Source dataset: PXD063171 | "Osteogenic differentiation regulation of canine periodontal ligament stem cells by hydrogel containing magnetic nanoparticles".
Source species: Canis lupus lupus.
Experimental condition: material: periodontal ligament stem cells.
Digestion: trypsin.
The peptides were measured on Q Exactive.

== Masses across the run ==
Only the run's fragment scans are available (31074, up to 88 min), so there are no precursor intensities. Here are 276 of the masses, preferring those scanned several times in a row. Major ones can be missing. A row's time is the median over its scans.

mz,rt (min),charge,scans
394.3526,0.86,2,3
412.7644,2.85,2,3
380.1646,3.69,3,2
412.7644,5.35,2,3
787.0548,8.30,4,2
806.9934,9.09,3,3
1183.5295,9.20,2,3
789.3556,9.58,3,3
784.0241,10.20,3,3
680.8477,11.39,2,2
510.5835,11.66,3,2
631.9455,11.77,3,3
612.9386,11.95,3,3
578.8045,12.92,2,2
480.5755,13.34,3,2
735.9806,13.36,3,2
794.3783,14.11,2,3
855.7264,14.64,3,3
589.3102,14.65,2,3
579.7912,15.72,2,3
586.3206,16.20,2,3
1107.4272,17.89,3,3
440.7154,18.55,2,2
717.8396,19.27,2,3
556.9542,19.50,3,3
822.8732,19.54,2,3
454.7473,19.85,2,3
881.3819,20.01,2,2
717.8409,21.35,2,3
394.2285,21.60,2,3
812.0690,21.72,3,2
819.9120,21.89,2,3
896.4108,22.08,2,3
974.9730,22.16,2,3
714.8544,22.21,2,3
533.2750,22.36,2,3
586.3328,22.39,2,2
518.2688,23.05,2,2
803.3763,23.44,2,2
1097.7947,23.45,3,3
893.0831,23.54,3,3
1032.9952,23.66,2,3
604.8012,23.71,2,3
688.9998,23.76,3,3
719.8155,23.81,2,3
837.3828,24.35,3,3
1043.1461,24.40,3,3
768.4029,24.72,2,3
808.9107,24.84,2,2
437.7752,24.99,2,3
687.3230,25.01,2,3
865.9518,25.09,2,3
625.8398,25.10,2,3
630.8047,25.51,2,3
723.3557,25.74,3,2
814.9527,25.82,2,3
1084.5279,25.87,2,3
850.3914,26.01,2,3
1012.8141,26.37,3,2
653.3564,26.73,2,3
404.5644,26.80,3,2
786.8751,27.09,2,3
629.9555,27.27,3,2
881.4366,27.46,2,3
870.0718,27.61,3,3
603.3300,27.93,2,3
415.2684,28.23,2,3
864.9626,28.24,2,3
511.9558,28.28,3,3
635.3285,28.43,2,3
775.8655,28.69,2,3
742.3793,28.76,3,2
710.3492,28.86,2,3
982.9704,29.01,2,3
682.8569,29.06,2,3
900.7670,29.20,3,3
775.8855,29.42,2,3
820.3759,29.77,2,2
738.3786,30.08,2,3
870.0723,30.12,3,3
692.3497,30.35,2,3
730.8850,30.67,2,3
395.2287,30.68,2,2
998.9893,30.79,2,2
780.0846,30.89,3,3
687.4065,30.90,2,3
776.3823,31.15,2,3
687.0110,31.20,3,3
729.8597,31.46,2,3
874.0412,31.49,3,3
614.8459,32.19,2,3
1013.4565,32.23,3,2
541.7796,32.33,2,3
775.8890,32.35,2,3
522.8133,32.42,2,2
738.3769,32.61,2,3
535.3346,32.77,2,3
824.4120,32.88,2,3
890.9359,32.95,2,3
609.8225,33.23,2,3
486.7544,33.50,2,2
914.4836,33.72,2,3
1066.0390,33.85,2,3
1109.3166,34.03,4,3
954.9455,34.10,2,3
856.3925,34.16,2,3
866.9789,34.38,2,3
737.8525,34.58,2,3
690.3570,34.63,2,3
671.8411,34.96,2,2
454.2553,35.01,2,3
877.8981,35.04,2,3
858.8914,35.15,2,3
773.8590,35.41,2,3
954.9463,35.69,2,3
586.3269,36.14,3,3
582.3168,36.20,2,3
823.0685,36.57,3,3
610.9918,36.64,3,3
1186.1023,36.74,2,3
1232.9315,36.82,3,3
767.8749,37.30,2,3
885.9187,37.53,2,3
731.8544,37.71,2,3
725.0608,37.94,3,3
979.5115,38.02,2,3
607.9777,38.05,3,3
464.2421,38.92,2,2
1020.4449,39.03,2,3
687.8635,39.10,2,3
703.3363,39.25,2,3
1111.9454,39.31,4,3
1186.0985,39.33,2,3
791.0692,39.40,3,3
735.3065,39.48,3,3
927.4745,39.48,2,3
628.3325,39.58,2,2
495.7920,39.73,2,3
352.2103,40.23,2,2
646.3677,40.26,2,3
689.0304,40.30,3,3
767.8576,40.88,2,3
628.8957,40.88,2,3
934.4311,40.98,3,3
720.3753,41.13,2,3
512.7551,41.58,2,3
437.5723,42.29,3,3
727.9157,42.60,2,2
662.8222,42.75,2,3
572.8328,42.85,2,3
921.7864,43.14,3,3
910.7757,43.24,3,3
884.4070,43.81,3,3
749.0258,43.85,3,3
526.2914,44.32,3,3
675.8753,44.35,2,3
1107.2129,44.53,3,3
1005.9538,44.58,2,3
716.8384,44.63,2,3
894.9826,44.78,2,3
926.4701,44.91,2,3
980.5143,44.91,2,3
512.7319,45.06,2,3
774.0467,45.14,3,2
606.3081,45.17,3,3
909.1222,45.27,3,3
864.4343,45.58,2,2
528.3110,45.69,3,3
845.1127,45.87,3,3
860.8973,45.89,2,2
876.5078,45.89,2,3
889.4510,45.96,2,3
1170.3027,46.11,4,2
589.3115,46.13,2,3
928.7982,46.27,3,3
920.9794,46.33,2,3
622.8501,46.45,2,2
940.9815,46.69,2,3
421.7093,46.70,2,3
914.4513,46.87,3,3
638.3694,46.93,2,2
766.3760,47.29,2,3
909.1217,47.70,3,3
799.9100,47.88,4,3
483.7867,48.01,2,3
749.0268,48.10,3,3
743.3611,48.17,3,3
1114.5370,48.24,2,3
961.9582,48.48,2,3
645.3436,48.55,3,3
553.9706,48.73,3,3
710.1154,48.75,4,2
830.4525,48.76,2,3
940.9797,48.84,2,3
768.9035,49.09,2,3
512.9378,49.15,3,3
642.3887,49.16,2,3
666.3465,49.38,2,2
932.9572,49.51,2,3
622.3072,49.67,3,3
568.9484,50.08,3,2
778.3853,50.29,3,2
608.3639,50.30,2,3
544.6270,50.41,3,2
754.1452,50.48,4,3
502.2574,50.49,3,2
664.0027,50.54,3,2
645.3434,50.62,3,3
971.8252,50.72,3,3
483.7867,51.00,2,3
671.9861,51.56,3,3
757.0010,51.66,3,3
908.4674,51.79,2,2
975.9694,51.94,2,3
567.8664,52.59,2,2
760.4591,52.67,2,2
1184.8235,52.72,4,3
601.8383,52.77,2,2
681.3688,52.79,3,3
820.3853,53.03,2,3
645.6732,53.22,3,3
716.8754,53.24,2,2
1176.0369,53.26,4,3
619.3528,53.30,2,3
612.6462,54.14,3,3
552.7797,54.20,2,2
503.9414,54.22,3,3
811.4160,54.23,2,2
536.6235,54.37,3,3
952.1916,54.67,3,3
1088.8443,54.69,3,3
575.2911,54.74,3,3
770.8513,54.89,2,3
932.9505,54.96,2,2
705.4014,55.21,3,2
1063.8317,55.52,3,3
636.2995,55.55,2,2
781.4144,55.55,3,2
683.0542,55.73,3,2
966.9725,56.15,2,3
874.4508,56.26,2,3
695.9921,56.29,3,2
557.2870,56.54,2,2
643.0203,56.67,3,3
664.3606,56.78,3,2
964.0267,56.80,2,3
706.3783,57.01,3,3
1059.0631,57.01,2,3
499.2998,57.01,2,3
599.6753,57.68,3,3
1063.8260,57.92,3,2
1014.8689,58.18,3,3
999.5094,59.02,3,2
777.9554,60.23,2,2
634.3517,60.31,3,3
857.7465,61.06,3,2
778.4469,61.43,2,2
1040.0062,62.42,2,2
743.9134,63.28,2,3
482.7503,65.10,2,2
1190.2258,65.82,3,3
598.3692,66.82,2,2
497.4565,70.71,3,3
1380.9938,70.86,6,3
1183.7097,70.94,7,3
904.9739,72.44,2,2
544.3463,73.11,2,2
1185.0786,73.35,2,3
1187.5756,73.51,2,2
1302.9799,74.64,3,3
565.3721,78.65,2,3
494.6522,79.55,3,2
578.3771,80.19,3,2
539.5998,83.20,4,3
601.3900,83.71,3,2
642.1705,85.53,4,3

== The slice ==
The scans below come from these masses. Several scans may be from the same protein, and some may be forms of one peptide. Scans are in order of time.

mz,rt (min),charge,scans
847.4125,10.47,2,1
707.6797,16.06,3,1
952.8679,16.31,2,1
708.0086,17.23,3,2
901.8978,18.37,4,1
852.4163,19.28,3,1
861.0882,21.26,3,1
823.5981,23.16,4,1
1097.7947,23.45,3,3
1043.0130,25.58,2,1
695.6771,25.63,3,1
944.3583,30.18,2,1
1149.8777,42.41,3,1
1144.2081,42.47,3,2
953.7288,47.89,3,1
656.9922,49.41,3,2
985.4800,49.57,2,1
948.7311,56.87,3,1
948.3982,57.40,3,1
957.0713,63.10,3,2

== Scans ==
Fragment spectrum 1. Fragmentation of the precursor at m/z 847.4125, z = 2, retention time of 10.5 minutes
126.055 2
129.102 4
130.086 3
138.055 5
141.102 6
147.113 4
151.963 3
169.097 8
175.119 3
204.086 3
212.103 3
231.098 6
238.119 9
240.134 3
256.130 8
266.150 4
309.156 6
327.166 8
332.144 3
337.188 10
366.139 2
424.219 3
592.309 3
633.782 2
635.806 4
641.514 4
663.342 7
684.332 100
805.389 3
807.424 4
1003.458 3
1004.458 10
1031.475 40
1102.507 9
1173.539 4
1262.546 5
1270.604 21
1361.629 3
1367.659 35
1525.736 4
ID: APSAPPAAPEAAGGSSAER (99%)
Interpreted peaks: 175.119: y1, 805.389: y9, 1031.475: y11, 1102.507: y12, 1173.539: y13, 1270.604: y14, 635.806: y14++, 1367.659: y15, 684.332: y15++, 1525.736: y17, 169.097: b2, 256.130: b3, 327.166: b4, 424.219: b5, 592.309: b7, 663.342: b8, 238.119: b3-H2O, 309.156: b4-H2O, 141.102: a2, 240.134: int PAA, 266.150: int APP, 337.188: int APPA

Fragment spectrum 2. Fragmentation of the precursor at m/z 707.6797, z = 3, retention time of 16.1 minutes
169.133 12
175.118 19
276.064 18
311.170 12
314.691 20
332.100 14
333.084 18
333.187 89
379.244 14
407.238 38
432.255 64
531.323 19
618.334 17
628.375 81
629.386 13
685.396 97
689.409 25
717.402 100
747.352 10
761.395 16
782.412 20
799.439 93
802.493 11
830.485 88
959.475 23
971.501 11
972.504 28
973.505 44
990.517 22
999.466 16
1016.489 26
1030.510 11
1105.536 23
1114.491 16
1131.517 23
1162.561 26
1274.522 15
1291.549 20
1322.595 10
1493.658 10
ID: GLVHPNVIC(+57.02)DGC(+57.02)NGPVVGTR (99%)
Interpreted peaks: 175.118: y1, 333.187: y3, 432.255: y4, 531.323: y5, 628.375: y6, 314.691: y6++, 685.396: y7, 799.439: y8, 959.475: y9, 1016.489: y10, 1131.517: y11, 1291.549: y12, 407.238: b4, 618.334: b6, 717.402: b7, 830.485: b8, 990.517: b9, 1105.536: b10, 1162.561: b11, 1322.595: b12, 1493.658: b14, 782.412: y8-NH3, 999.466: y10-NH3, 1114.491: y11-NH3, 1274.522: y12-NH3, 972.504: b9-H2O, 379.244: a4, 689.409: a7, 802.493: a8, 276.064: int C(+57.02)D, 311.170: int PNV, 332.100: int GC(+57.02)N, 333.084: int C(+57.02)DG

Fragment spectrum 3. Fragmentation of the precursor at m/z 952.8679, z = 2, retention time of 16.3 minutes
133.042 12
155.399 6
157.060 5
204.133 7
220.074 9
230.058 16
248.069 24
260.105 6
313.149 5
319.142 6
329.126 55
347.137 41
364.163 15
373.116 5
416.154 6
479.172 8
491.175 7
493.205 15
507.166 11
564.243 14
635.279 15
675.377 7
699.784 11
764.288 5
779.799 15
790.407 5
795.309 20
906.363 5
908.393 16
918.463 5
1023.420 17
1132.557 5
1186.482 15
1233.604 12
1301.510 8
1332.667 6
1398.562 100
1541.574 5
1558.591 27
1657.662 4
ID: C(+57.02)SVC(+57.02)PDYDLC(+57.02)AAC(+57.02)EGK (99%)
Interpreted peaks: 204.133: y2, 493.205: y4, 564.243: y5, 635.279: y6, 795.309: y7, 908.393: y8, 1023.420: y9, 1186.482: y10, 1301.510: y11, 1398.562: y12, 699.784: y12++, 1558.591: y13, 779.799: y13++, 1657.662: y14, 248.069: b2, 347.137: b3, 507.166: b4, 1541.574: y13-NH3, 230.058: b2-H2O, 329.126: b3-H2O, 133.042: a1, 220.074: a2, 319.142: a3, 479.172: a4, 260.105: int VC(+57.02), 373.116: int C(+57.02)PD, 491.175: int PDYD, 764.288: int PDYDLC(+57.02)

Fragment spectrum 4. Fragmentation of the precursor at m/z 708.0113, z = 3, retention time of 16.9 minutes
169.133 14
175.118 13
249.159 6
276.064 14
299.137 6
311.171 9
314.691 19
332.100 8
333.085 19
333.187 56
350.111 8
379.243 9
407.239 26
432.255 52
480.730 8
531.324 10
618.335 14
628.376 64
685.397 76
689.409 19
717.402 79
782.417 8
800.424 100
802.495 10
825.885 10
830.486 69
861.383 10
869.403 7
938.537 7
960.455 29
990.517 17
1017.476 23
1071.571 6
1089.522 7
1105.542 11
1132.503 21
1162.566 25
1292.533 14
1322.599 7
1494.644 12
Compared with scan 2, the neutral mass is about 0.99 Da heavier. The peaks in common include scan 2's b12, y1, y3, y4, y5, y6, y6++ and y7. Shifted by that mass: scan 2's b14 to 1494.644, y8 to 800.424, y9 to 960.455, y10 to 1017.476, y11 to 1132.503.
ID: GLVHPNVIC(+57.02)DGC(+57.02)N(+0.98)GPVVGTR (99%)
Interpreted peaks: 175.118: y1, 333.187: y3, 432.255: y4, 531.324: y5, 628.376: y6, 314.691: y6++, 685.397: y7, 800.424: y8, 960.455: y9, 480.730: y9++, 1017.476: y10, 1132.503: y11, 1292.533: y12, 407.239: b4, 618.335: b6, 717.402: b7, 830.486: b8, 990.517: b9, 1105.542: b10, 1162.566: b11, 1322.599: b12, 1494.644: b14, 782.417: y8-H2O, 379.243: a4, 689.409: a7, 802.495: a8, 276.064: int C(+57.02)D, 311.171: int PNV, 333.085: int C(+57.02)DG

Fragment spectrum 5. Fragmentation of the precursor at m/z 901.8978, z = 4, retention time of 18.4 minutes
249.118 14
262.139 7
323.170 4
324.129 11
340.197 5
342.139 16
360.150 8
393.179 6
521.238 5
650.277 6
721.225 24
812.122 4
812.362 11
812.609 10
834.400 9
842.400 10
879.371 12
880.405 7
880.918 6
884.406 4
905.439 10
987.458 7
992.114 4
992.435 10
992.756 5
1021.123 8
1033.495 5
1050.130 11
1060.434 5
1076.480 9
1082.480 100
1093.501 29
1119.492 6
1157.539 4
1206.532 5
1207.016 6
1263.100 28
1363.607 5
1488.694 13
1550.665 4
ID: GSSQPSSC(+57.02)SSDPNKPDVDRDPEGTAQALAEQMDK (99%)
Interpreted peaks: 262.139: y2, 393.179: y3, 521.238: y4, 650.277: y5, 834.400: y7, 905.439: y8, 1033.495: y9, 1488.694: y14, 880.405: y16++, 987.458: y18++, 1093.501: y20++, 1157.539: y21++, 1263.100: y23++, 842.400: y23+++, 992.114: y27+++, 1021.123: y28+++, 1050.130: y29+++, 1082.480: y30+++, 360.150: b4, 342.139: b4-H2O, 992.435: b19-H2O++, 340.197: int PNK

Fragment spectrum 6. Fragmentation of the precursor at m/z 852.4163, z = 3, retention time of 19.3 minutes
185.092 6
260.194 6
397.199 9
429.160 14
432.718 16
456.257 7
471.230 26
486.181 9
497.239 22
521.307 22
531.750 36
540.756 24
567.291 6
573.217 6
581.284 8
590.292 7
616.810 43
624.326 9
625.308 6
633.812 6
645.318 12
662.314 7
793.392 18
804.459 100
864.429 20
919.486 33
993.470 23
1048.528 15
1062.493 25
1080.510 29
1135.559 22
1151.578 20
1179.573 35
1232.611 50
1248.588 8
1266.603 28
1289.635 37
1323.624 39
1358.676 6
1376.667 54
ID: AGDARPGPAAESVSGPSEDPSVNFLK (99%)
Interpreted peaks: 260.194: y2, 521.307: y4, 804.459: y7, 919.486: y8, 1048.528: y9, 1135.559: y10, 1232.611: y11, 616.810: y11++, 1289.635: y12, 645.318: y12++, 1376.667: y13, 471.230: b5, 625.308: b7, 793.392: b9, 397.199: b9++, 864.429: b10, 432.718: b10++, 993.470: b11, 497.239: b11++, 1080.510: b12, 540.756: b12++, 1179.573: b13, 590.292: b13++, 1266.603: b14, 1323.624: b15, 662.314: b15++, 1062.493: b12-H2O, 531.750: b12-H2O++, 581.284: b13-H2O++, 1248.588: b14-H2O, 1151.578: a13, 185.092: int PS, 429.160: int PSED

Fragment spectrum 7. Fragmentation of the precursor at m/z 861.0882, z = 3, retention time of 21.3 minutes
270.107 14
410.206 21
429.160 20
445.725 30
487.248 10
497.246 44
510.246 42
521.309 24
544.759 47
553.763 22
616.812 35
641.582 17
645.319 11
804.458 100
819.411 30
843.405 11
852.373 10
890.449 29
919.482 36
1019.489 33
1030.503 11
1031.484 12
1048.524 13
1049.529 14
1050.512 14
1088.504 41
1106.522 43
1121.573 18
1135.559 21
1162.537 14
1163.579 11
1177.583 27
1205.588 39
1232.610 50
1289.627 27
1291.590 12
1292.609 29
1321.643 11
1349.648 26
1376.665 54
Relative to scan 6, the neutral mass is about 26.02 Da heavier. Shared peaks include that scan's y8, y9, y10, y11, y11++, y12, y12++ and y13. Shifted by that mass, divided by the ion's charge: that scan's b5 to 497.246, b9 to 819.411, b9++ to 410.206, b10 to 890.449, b10++ to 445.725.
ID: (+26.02)-AGDARPGPAAESVSGPSEDPSVNFLK (85%); or something else (15%)
Interpreted peaks: 521.309: y4, 804.458: y7, 919.482: y8, 1048.524: y9, 1135.559: y10, 1232.610: y11, 616.812: y11++, 1289.627: y12, 645.319: y12++, 1376.665: y13, 270.107: b3, 497.246: b5, 819.411: b9, 410.206: b9++, 890.449: b10, 445.725: b10++, 1019.489: b11, 510.246: b11++, 1106.522: b12, 553.763: b12++, 1205.588: b13, 1292.609: b14, 1349.648: b15, 1030.503: y9-H2O, 1031.484: y9-NH3, 1088.504: b12-H2O, 544.759: b12-H2O++, 1321.643: a15, 429.160: int PSED, 1049.529: y9 13C

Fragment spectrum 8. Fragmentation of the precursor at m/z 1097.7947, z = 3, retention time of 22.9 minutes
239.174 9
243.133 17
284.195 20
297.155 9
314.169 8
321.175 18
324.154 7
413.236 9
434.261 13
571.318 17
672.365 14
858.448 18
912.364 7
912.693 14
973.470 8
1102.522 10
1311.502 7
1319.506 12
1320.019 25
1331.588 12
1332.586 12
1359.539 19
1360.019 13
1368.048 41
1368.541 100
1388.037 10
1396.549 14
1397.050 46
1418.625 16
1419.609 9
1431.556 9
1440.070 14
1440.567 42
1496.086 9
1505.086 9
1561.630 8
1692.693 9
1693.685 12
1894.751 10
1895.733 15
ID: VALESGPPEEQMESDNC(+57.02)SGGDEDWTHLSSK (99%)
Interpreted peaks: 321.175: y3, 434.261: y4, 571.318: y5, 672.365: y6, 858.448: y7, 973.470: y8, 1102.522: y9, 1331.588: y12, 1418.625: y13, 1692.693: y15, 1894.751: y17, 1319.506: y23++, 1368.048: y24++, 1396.549: y25++, 1440.070: y26++, 284.195: b3, 413.236: b4, 1561.630: y14-NH3, 1359.539: y24-NH3++, 1388.037: y25-NH3++, 1431.556: y26-NH3++, 1496.086: y27-NH3++, 243.133: int LE, 314.169: int ALE, 324.154: int PPE, 1320.019: y23++ 13C, 1332.586: y12 13C, 1368.541: y24++ 13C, 1397.050: y25++ 13C, 1440.567: y26++ 13C, 1693.685: y15 13C

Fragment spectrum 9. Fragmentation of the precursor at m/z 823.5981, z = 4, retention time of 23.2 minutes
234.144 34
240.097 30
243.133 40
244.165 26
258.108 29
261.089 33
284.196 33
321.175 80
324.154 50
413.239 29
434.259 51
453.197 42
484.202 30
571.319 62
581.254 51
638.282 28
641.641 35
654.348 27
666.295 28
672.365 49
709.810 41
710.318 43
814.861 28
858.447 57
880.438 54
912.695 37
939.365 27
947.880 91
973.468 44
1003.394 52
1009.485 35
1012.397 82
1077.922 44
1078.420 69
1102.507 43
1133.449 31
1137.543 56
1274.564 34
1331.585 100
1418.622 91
Same neutral mass as scan 8, in a different charge state and at about the same time. Recurring here: that scan's y4, y5, y6, y7, y8, y9, y12 and y13.
ID: VALESGPPEEQMESDNC(+57.02)SGGDEDWTHLSSK (99%)
Interpreted peaks: 234.144: y2, 321.175: y3, 434.259: y4, 571.319: y5, 672.365: y6, 858.447: y7, 973.468: y8, 1102.507: y9, 1274.564: y11, 1331.585: y12, 666.295: y12++, 1418.622: y13, 709.810: y13++, 947.880: y17++, 1012.397: y18++, 1077.922: y19++, 1003.394: y27+++, 284.196: b3, 413.239: b4, 654.348: b7, 880.438: b9, 1009.485: b10, 1137.543: b11, 939.365: y17-NH3++, 240.097: int EQ-H2O, 243.133: int LE, 258.108: int EQ, 261.089: int ME, 324.154: int PPE, 453.197: int PPEE, 484.202: int PEEQ, 581.254: int PPEEQ, 710.318: y13++ 13C, 1078.420: y19++ 13C

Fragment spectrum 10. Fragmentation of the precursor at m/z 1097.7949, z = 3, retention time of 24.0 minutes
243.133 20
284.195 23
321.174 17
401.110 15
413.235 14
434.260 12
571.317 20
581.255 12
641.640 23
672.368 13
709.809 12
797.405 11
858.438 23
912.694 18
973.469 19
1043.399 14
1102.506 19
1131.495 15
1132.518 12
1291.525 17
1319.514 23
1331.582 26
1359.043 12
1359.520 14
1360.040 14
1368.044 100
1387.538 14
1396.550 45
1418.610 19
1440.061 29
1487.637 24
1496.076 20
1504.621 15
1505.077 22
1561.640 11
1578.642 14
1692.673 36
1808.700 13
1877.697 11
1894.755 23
The same neutral mass as scan 9, at another charge. Recurring here: that scan's y5, y6, y7, y8, y9, y12, y13 and y13++.
ID: VALESGPPEEQMESDNC(+57.02)SGGDEDWTHLSSK (99%)
Interpreted peaks: 321.174: y3, 434.260: y4, 571.317: y5, 672.368: y6, 858.438: y7, 973.469: y8, 1102.506: y9, 1331.582: y12, 1418.610: y13, 709.809: y13++, 1578.642: y14, 1692.673: y15, 1894.755: y17, 1319.514: y23++, 1368.044: y24++, 1396.550: y25++, 1440.061: y26++, 284.195: b3, 413.235: b4, 1561.640: y14-NH3, 1877.697: y17-NH3, 1359.043: y24-H2O++, 1359.520: y24-NH3++, 1387.538: y25-H2O++, 1496.076: y27-NH3++, 243.133: int LE, 581.255: int PPEEQ

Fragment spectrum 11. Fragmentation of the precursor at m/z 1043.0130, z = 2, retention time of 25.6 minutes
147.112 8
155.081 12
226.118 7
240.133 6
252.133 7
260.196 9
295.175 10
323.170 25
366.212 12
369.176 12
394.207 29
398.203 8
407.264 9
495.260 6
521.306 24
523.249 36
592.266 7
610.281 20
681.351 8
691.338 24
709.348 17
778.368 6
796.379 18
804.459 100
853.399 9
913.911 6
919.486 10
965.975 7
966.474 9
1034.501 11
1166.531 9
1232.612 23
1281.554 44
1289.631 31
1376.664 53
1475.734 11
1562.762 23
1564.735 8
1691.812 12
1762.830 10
Relative to scan 6, the neutral mass is about 470.22 Da lighter. The peaks in common include scan 6's y2, y4, y7, y8, y11, y12 and y13. Moved by the same mass: scan 6's b9 to 323.170 (b4 here), b10 to 394.207 (b5 here), b11 to 523.249 (b6 here), b12 to 610.281 (b7 here), b13 to 709.348 (b8 here).
ID: PGPAAESVSGPSEDPSVNFLK (99%)
Interpreted peaks: 147.112: y1, 260.196: y2, 407.264: y3, 521.306: y4, 804.459: y7, 919.486: y8, 1232.612: y11, 1289.631: y12, 1376.664: y13, 1475.734: y14, 1562.762: y15, 1691.812: y16, 1762.830: y17, 965.975: y19++, 155.081: b2, 252.133: b3, 323.170: b4, 394.207: b5, 523.249: b6, 610.281: b7, 709.348: b8, 796.379: b9, 853.399: b10, 1166.531: b13, 1281.554: b14, 592.266: b7-H2O, 691.338: b8-H2O, 778.368: b9-H2O, 295.175: a4, 366.212: a5, 681.351: a8, 1034.501: parent-NH3++, 226.118: int GPA, 240.133: int PAA, 369.176: int PAAE, 398.203: int PSVN, 966.474: y19++ 13C

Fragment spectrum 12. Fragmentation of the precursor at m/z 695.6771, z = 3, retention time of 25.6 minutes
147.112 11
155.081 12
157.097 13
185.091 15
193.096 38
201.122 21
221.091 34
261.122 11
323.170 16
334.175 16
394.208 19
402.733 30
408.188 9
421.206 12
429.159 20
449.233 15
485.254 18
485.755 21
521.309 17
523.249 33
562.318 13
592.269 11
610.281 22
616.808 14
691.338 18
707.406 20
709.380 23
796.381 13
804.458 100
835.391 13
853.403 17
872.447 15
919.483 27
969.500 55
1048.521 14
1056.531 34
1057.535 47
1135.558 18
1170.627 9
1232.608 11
The same neutral mass as scan 11, at another charge and at about the same time. The peaks in common include that scan's b7, b9, b10, y1, y4, y7, y8 and y11.
ID: PGPAAESVSGPSEDPSVNFLK (99%)
Interpreted peaks: 147.112: y1, 521.309: y4, 707.406: y6, 804.458: y7, 402.733: y7++, 919.483: y8, 1048.521: y9, 1135.558: y10, 1232.608: y11, 616.808: y11++, 155.081: b2, 323.170: b4, 394.208: b5, 523.249: b6, 610.281: b7, 796.381: b9, 853.403: b10, 592.269: b7-H2O, 691.338: b8-H2O, 835.391: b10-H2O, 157.097: int PS-CO, 185.091: int PS, 429.159: int PSED

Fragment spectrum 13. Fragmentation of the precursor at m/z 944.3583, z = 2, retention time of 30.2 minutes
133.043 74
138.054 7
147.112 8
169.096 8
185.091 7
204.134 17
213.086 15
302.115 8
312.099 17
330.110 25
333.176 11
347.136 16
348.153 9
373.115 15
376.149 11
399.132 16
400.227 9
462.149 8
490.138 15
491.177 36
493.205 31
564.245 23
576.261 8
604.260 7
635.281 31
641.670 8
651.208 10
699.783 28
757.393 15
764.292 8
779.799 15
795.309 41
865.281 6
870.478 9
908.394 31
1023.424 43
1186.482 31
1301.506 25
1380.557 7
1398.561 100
Compared with scan 3, this peptide measures about 17.02 Da lighter. The peaks in common include that scan's y7, y8, y9, y10, y11, y12, y12++ and y13++. Moved by the same mass: that scan's b3 to 330.110, b4 to 490.138.
ID: C(+39.99)SVC(+57.02)PDYDLC(+57.02)AAC(+57.02)EGK (70%); or something else (30%)
Interpreted peaks: 147.112: y1, 204.134: y2, 333.176: y3, 493.205: y4, 564.245: y5, 635.281: y6, 795.309: y7, 908.394: y8, 1023.424: y9, 1186.482: y10, 1301.506: y11, 1398.561: y12, 699.783: y12++, 779.799: y13++, 330.110: b3, 490.138: b4, 865.281: b7, 1380.557: y12-H2O, 312.099: b3-H2O, 302.115: a3, 462.149: a4, 185.091: int PD-CO, 213.086: int PD, 347.136: int SVC(+57.02), 373.115: int C(+57.02)PD, 376.149: int PDY, 491.177: int PDYD, 604.260: int PDYDL, 764.292: int PDYDLC(+57.02), 133.043: immonium C(cam)

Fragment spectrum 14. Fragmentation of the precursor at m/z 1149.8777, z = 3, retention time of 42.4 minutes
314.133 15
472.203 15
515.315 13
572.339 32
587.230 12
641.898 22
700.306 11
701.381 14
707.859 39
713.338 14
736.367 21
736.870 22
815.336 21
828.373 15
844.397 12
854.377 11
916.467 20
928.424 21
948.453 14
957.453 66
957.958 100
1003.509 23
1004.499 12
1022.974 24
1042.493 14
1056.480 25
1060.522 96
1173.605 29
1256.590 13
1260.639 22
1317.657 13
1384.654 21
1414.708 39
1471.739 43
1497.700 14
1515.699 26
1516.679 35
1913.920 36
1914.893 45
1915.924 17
ID: EVDPSTGELQSLQM(+15.99)PESEGPGSLGSSQEGPTGLK with an M+3 precursor (98%)
Interpreted peaks: 515.315: y5, 572.339: y6, 701.381: y7, 916.467: y9, 1003.509: y10, 1060.522: y11, 1173.605: y12, 1260.639: y13, 1317.657: y14, 1414.708: y15, 707.859: y15++, 1471.739: y16, 736.367: y16++, 844.397: y18++, 1913.920: y20, 957.453: y20++, 815.336: b8, 928.424: b9, 1056.480: b10, 1256.590: b12, 1384.654: b13, 948.453: y20-H2O++, 314.133: int PES, 472.203: int PSTGE, 736.870: y16++ 13C, 957.958: y20++ 13C

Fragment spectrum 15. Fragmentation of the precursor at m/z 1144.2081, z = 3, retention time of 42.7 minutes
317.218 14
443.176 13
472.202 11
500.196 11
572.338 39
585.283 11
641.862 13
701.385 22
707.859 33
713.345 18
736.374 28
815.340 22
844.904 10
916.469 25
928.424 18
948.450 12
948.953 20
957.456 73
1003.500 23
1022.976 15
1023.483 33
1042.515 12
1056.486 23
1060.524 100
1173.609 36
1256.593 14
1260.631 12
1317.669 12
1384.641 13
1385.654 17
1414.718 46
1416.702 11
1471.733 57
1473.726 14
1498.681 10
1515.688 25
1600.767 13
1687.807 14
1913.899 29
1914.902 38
ID: EVDPSTGELQSLQMPESEGPGSLGSSQEGPTGLK with an M+2 precursor (99%)
Interpreted peaks: 317.218: y3, 572.338: y6, 701.385: y7, 916.469: y9, 1003.500: y10, 1060.524: y11, 1173.609: y12, 1260.631: y13, 1317.669: y14, 1414.718: y15, 707.859: y15++, 1471.733: y16, 736.374: y16++, 1600.767: y17, 1687.807: y18, 1913.899: y20, 957.456: y20++, 1022.976: y21++, 815.340: b8, 928.424: b9, 1056.486: b10, 1256.593: b12, 1384.641: b13, 1515.688: b14, 1042.515: y11-H2O, 948.450: y20-H2O++, 948.953: y20-NH3++, 1498.681: b14-NH3, 443.176: int PESE, 472.202: int PSTGE, 500.196: int PESEG, 585.283: int PSTGEL, 1023.483: y21++ 13C, 1385.654: b13 13C, 1914.902: y20 13C

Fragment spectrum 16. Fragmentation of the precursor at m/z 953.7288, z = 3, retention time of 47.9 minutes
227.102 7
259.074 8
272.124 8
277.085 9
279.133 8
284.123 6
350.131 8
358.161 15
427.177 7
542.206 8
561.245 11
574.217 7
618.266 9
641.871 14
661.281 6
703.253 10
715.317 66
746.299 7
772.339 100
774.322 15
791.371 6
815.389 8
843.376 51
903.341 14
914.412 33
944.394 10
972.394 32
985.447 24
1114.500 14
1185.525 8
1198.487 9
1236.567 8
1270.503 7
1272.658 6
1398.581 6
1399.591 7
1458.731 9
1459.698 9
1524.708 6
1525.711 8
ID: FSFC(+57.02)FGPEPEAEM(+15.99)EAEAAAGPGPC(+57.02)ER (99%)
Interpreted peaks: 561.245: y4, 618.266: y5, 715.317: y6, 358.161: y6++, 772.339: y7, 843.376: y8, 914.412: y9, 985.447: y10, 1114.500: y11, 1185.525: y12, 944.394: y18++, 542.206: b4, 746.299: b6, 972.394: b8, 1198.487: b10, 1398.581: b12, 272.124: y4-H2O++, 227.102: int PE, 259.074: int EM(+15.99)-H2O, 277.085: int EM(+15.99), 284.123: int GPE, 574.217: int PEAEM(+15.99), 1399.591: b12 13C

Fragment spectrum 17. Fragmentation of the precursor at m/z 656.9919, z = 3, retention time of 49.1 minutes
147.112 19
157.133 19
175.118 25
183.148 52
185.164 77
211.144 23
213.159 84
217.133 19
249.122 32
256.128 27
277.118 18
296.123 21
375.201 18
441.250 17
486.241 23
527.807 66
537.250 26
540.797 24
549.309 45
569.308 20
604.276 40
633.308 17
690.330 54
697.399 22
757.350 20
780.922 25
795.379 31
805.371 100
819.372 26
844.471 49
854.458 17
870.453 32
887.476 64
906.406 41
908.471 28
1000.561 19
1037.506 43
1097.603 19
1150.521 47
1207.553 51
ID: LVFPGTFGPFSEGFSHSR (99%)
Interpreted peaks: 175.118: y1, 486.241: y4, 633.308: y5, 690.330: y6, 819.372: y7, 906.406: y8, 1150.521: y10, 1207.553: y11, 604.276: y11++, 805.371: y15++, 537.250: y15+++, 213.159: b2, 185.164: a2, 249.122: int TF, 256.128: int PGT

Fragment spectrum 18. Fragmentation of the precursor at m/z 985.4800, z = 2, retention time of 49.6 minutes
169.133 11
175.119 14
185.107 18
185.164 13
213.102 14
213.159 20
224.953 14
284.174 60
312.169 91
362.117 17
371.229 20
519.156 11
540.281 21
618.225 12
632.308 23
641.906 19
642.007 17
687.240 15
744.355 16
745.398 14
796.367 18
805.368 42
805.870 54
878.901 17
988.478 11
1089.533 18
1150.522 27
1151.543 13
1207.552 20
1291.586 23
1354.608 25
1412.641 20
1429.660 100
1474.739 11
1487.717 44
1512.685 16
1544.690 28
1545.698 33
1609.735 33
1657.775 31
ID: LVFPGTFGPFSEGFSHSR with an M+1 precursor (90%)
Interpreted peaks: 175.119: y1, 1150.522: y10, 1207.552: y11, 1354.608: y12, 1512.685: y14, 1609.735: y15, 805.368: y15++, 878.901: y16++, 213.159: b2, 796.367: y15-H2O++, 185.164: a2, 805.870: y15++ 13C

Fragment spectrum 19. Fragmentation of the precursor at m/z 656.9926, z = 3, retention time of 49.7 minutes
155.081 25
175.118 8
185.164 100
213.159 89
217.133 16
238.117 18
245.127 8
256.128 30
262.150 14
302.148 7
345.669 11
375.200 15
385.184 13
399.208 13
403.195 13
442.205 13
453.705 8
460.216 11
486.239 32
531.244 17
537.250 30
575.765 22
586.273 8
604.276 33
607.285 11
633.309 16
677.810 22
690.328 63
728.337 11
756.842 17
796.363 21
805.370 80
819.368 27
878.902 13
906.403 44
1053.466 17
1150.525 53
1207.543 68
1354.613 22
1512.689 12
Same precursor as scan 17. Recurring here: scan 17's y6, y7, y8, y10, y11, y11++, y15++ and y15+++.
ID: LVFPGTFGPFSEGFSHSR (99%)
Interpreted peaks: 175.118: y1, 262.150: y2, 399.208: y3, 486.239: y4, 633.309: y5, 690.328: y6, 345.669: y6++, 819.368: y7, 906.403: y8, 453.705: y8++, 1053.466: y9, 1150.525: y10, 575.765: y10++, 1207.543: y11, 604.276: y11++, 1354.613: y12, 677.810: y12++, 728.337: y13++, 1512.689: y14, 756.842: y14++, 805.370: y15++, 537.250: y15+++, 878.902: y16++, 586.273: y16+++, 213.159: b2, 796.363: y15-H2O++, 185.164: a2, 155.081: int PG, 217.133: int FP-CO, 238.117: int PGT-H2O, 245.127: int FP, 256.128: int PGT, 302.148: int FPG, 403.195: int FPGT, 460.216: int PGTFG

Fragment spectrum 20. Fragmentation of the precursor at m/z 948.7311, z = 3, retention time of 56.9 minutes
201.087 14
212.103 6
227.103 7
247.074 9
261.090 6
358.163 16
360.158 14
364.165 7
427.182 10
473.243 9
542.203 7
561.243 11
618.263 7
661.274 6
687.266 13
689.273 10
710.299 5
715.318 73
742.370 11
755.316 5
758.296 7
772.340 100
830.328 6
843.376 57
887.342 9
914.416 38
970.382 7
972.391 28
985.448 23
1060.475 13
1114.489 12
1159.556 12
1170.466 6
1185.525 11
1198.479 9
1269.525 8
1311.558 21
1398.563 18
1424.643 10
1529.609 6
ID: FSFC(+57.02)FGPEPEAEMEAEAAAGPGPC(+57.02)ER with an M+1 precursor (99%)
Interpreted peaks: 561.243: y4, 618.263: y5, 715.318: y6, 358.163: y6++, 772.340: y7, 843.376: y8, 914.416: y9, 985.448: y10, 1114.489: y11, 1185.525: y12, 542.203: b4, 689.273: b5, 972.391: b8, 1198.479: b10, 1269.525: b11, 1398.563: b12, 1529.609: b13, 755.316: y7-NH3, 364.165: b3-H2O, 661.274: a5, 201.087: int EA, 212.103: int GPG, 227.103: int PE, 261.090: int EM, 427.182: int EPEA, 687.266: int PEAEME

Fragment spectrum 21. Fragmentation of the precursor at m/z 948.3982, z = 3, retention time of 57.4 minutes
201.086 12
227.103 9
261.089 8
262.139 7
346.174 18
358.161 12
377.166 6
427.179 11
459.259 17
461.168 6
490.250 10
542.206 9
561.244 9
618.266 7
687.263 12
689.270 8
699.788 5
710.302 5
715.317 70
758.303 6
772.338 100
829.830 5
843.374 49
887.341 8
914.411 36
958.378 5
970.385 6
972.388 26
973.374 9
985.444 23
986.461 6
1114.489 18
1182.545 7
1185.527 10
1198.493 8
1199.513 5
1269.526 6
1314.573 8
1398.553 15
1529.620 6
Against scan 16, the neutral mass is about 15.99 Da lighter. Shared peaks include that scan's y6, y6++, y7, y8, y9, y10, y11 and y12.
ID: FSFC(+57.02)FGPEPEAEMEAEAAAGPGPC(+57.02)ER (99%)
Interpreted peaks: 561.244: y4, 618.266: y5, 715.317: y6, 358.161: y6++, 772.338: y7, 843.374: y8, 914.411: y9, 985.444: y10, 1114.489: y11, 1185.527: y12, 1314.573: y13, 542.206: b4, 689.270: b5, 972.388: b8, 1198.493: b10, 1269.526: b11, 1398.553: b12, 1529.620: b13, 201.086: int EA, 227.103: int PE, 261.089: int EM, 427.179: int EPEA, 461.168: int EAEM, 687.263: int PEAEME

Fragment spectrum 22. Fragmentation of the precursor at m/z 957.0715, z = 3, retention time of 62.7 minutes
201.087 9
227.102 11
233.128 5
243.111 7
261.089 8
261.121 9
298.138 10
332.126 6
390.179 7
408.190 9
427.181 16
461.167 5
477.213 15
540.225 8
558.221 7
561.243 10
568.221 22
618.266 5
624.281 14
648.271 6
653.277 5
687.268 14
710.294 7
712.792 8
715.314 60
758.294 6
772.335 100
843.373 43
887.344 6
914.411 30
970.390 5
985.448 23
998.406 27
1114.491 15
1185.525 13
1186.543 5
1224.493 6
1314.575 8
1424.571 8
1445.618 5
Compared with scan 21, this peptide measures about 26.02 Da heavier. Shared peaks include that scan's y6, y7, y8, y9, y10, y11, y12 and y13. Shifted by that mass: scan 21's b4 to 568.221, b8 to 998.406, b10 to 1224.493, b12 to 1424.571.
ID: (+26.02)-FSFC(+57.02)FGPEPEAEMEAEAAAGPGPC(+57.02)ER (85%); or something else (15%)
Interpreted peaks: 561.243: y4, 618.266: y5, 715.314: y6, 772.335: y7, 843.373: y8, 914.411: y9, 985.448: y10, 1114.491: y11, 1185.525: y12, 1314.575: y13, 1445.618: y14, 261.121: b2, 408.190: b3, 568.221: b4, 998.406: b8, 1224.493: b10, 1424.571: b12, 243.111: b2-H2O, 390.179: b3-H2O, 233.128: a2, 540.225: a4, 201.087: int EA, 227.102: int PE, 261.089: int EM, 298.138: int PEA, 332.126: int AEM, 427.181: int EPEA, 461.167: int EAEM, 558.221: int PEAEM, 653.277: int PEPEAE

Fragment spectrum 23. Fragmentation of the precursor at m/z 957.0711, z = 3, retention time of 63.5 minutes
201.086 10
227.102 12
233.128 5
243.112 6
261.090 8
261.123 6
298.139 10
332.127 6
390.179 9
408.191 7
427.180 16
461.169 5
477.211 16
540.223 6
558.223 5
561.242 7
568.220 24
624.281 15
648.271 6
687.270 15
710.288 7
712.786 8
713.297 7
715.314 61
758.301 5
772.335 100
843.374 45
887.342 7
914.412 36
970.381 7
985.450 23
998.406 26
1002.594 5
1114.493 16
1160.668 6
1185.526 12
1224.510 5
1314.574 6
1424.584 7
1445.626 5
Same precursor as scan 22. Shared peaks include scan 22's y7, y8, y9, y10, y11, y12, y13 and y14.
ID: (+26.02)-FSFC(+57.02)FGPEPEAEMEAEAAAGPGPC(+57.02)ER (85%); or something else (15%)
Interpreted peaks: 561.242: y4, 715.314: y6, 772.335: y7, 843.374: y8, 914.412: y9, 985.450: y10, 1114.493: y11, 1185.526: y12, 1314.574: y13, 1445.626: y14, 261.123: b2, 408.191: b3, 568.220: b4, 998.406: b8, 1224.510: b10, 1424.584: b12, 243.112: b2-H2O, 390.179: b3-H2O, 233.128: a2, 540.223: a4, 201.086: int EA, 227.102: int PE, 261.090: int EM, 298.139: int PEA, 332.127: int AEM, 427.180: int EPEA, 461.169: int EAEM, 558.223: int PEAEM

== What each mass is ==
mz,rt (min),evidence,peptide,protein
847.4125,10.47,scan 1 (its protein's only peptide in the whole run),APSAPPAAPEAAGGSSAER,LEMD3 (rests on one peptide)
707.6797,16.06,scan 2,GLVHPNVIC(+57.02)DGC(+57.02)NGPVVGTR,SQSTM1
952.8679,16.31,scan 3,C(+57.02)SVC(+57.02)PDYDLC(+57.02)AAC(+57.02)EGK,SQSTM1
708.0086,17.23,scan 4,GLVHPNVIC(+57.02)DGC(+57.02)N(+0.98)GPVVGTR,SQSTM1
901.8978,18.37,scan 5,GSSQPSSC(+57.02)SSDPNKPDVDRDPEGTAQALAEQMDK,SQSTM1
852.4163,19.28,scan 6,AGDARPGPAAESVSGPSEDPSVNFLK,SQSTM1
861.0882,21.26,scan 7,(+26.02)-AGDARPGPAAESVSGPSEDPSVNFLK,SQSTM1
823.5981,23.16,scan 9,VALESGPPEEQMESDNC(+57.02)SGGDEDWTHLSSK,SQSTM1
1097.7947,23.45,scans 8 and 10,VALESGPPEEQMESDNC(+57.02)SGGDEDWTHLSSK,SQSTM1
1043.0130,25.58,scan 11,PGPAAESVSGPSEDPSVNFLK,SQSTM1
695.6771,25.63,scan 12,PGPAAESVSGPSEDPSVNFLK,SQSTM1
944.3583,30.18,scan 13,C(+39.99)SVC(+57.02)PDYDLC(+57.02)AAC(+57.02)EGK (uncertain),"SQSTM1, if the peptide is right"
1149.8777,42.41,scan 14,EVDPSTGELQSLQM(+15.99)PESEGPGSLGSSQEGPTGLK with an M+3 precursor,SQSTM1
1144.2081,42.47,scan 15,EVDPSTGELQSLQMPESEGPGSLGSSQEGPTGLK with an M+2 precursor,SQSTM1
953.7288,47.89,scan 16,FSFC(+57.02)FGPEPEAEM(+15.99)EAEAAAGPGPC(+57.02)ER,SQSTM1
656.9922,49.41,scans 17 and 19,LVFPGTFGPFSEGFSHSR,SQSTM1
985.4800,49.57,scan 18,LVFPGTFGPFSEGFSHSR with an M+1 precursor,SQSTM1
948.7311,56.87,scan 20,FSFC(+57.02)FGPEPEAEMEAEAAAGPGPC(+57.02)ER with an M+1 precursor,SQSTM1
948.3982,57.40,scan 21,FSFC(+57.02)FGPEPEAEMEAEAAAGPGPC(+57.02)ER,SQSTM1
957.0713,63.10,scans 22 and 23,(+26.02)-FSFC(+57.02)FGPEPEAEMEAEAAAGPGPC(+57.02)ER,SQSTM1

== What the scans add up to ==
- Scans 2, 3, 4, 5, 6, 7, 8, 9, 10, 11, 12, 14, 15, 16, 17, 18, 19, 20, 21, 22 and 23: 9 peptides of Sequestosome-1 (SQSTM1, A0A8C0QJ48). These scans cover residues 23-48, 122-141, 144-159, 168-185, 215-240 and 304-401 of its 463 residues. Scan 13 may belong here too.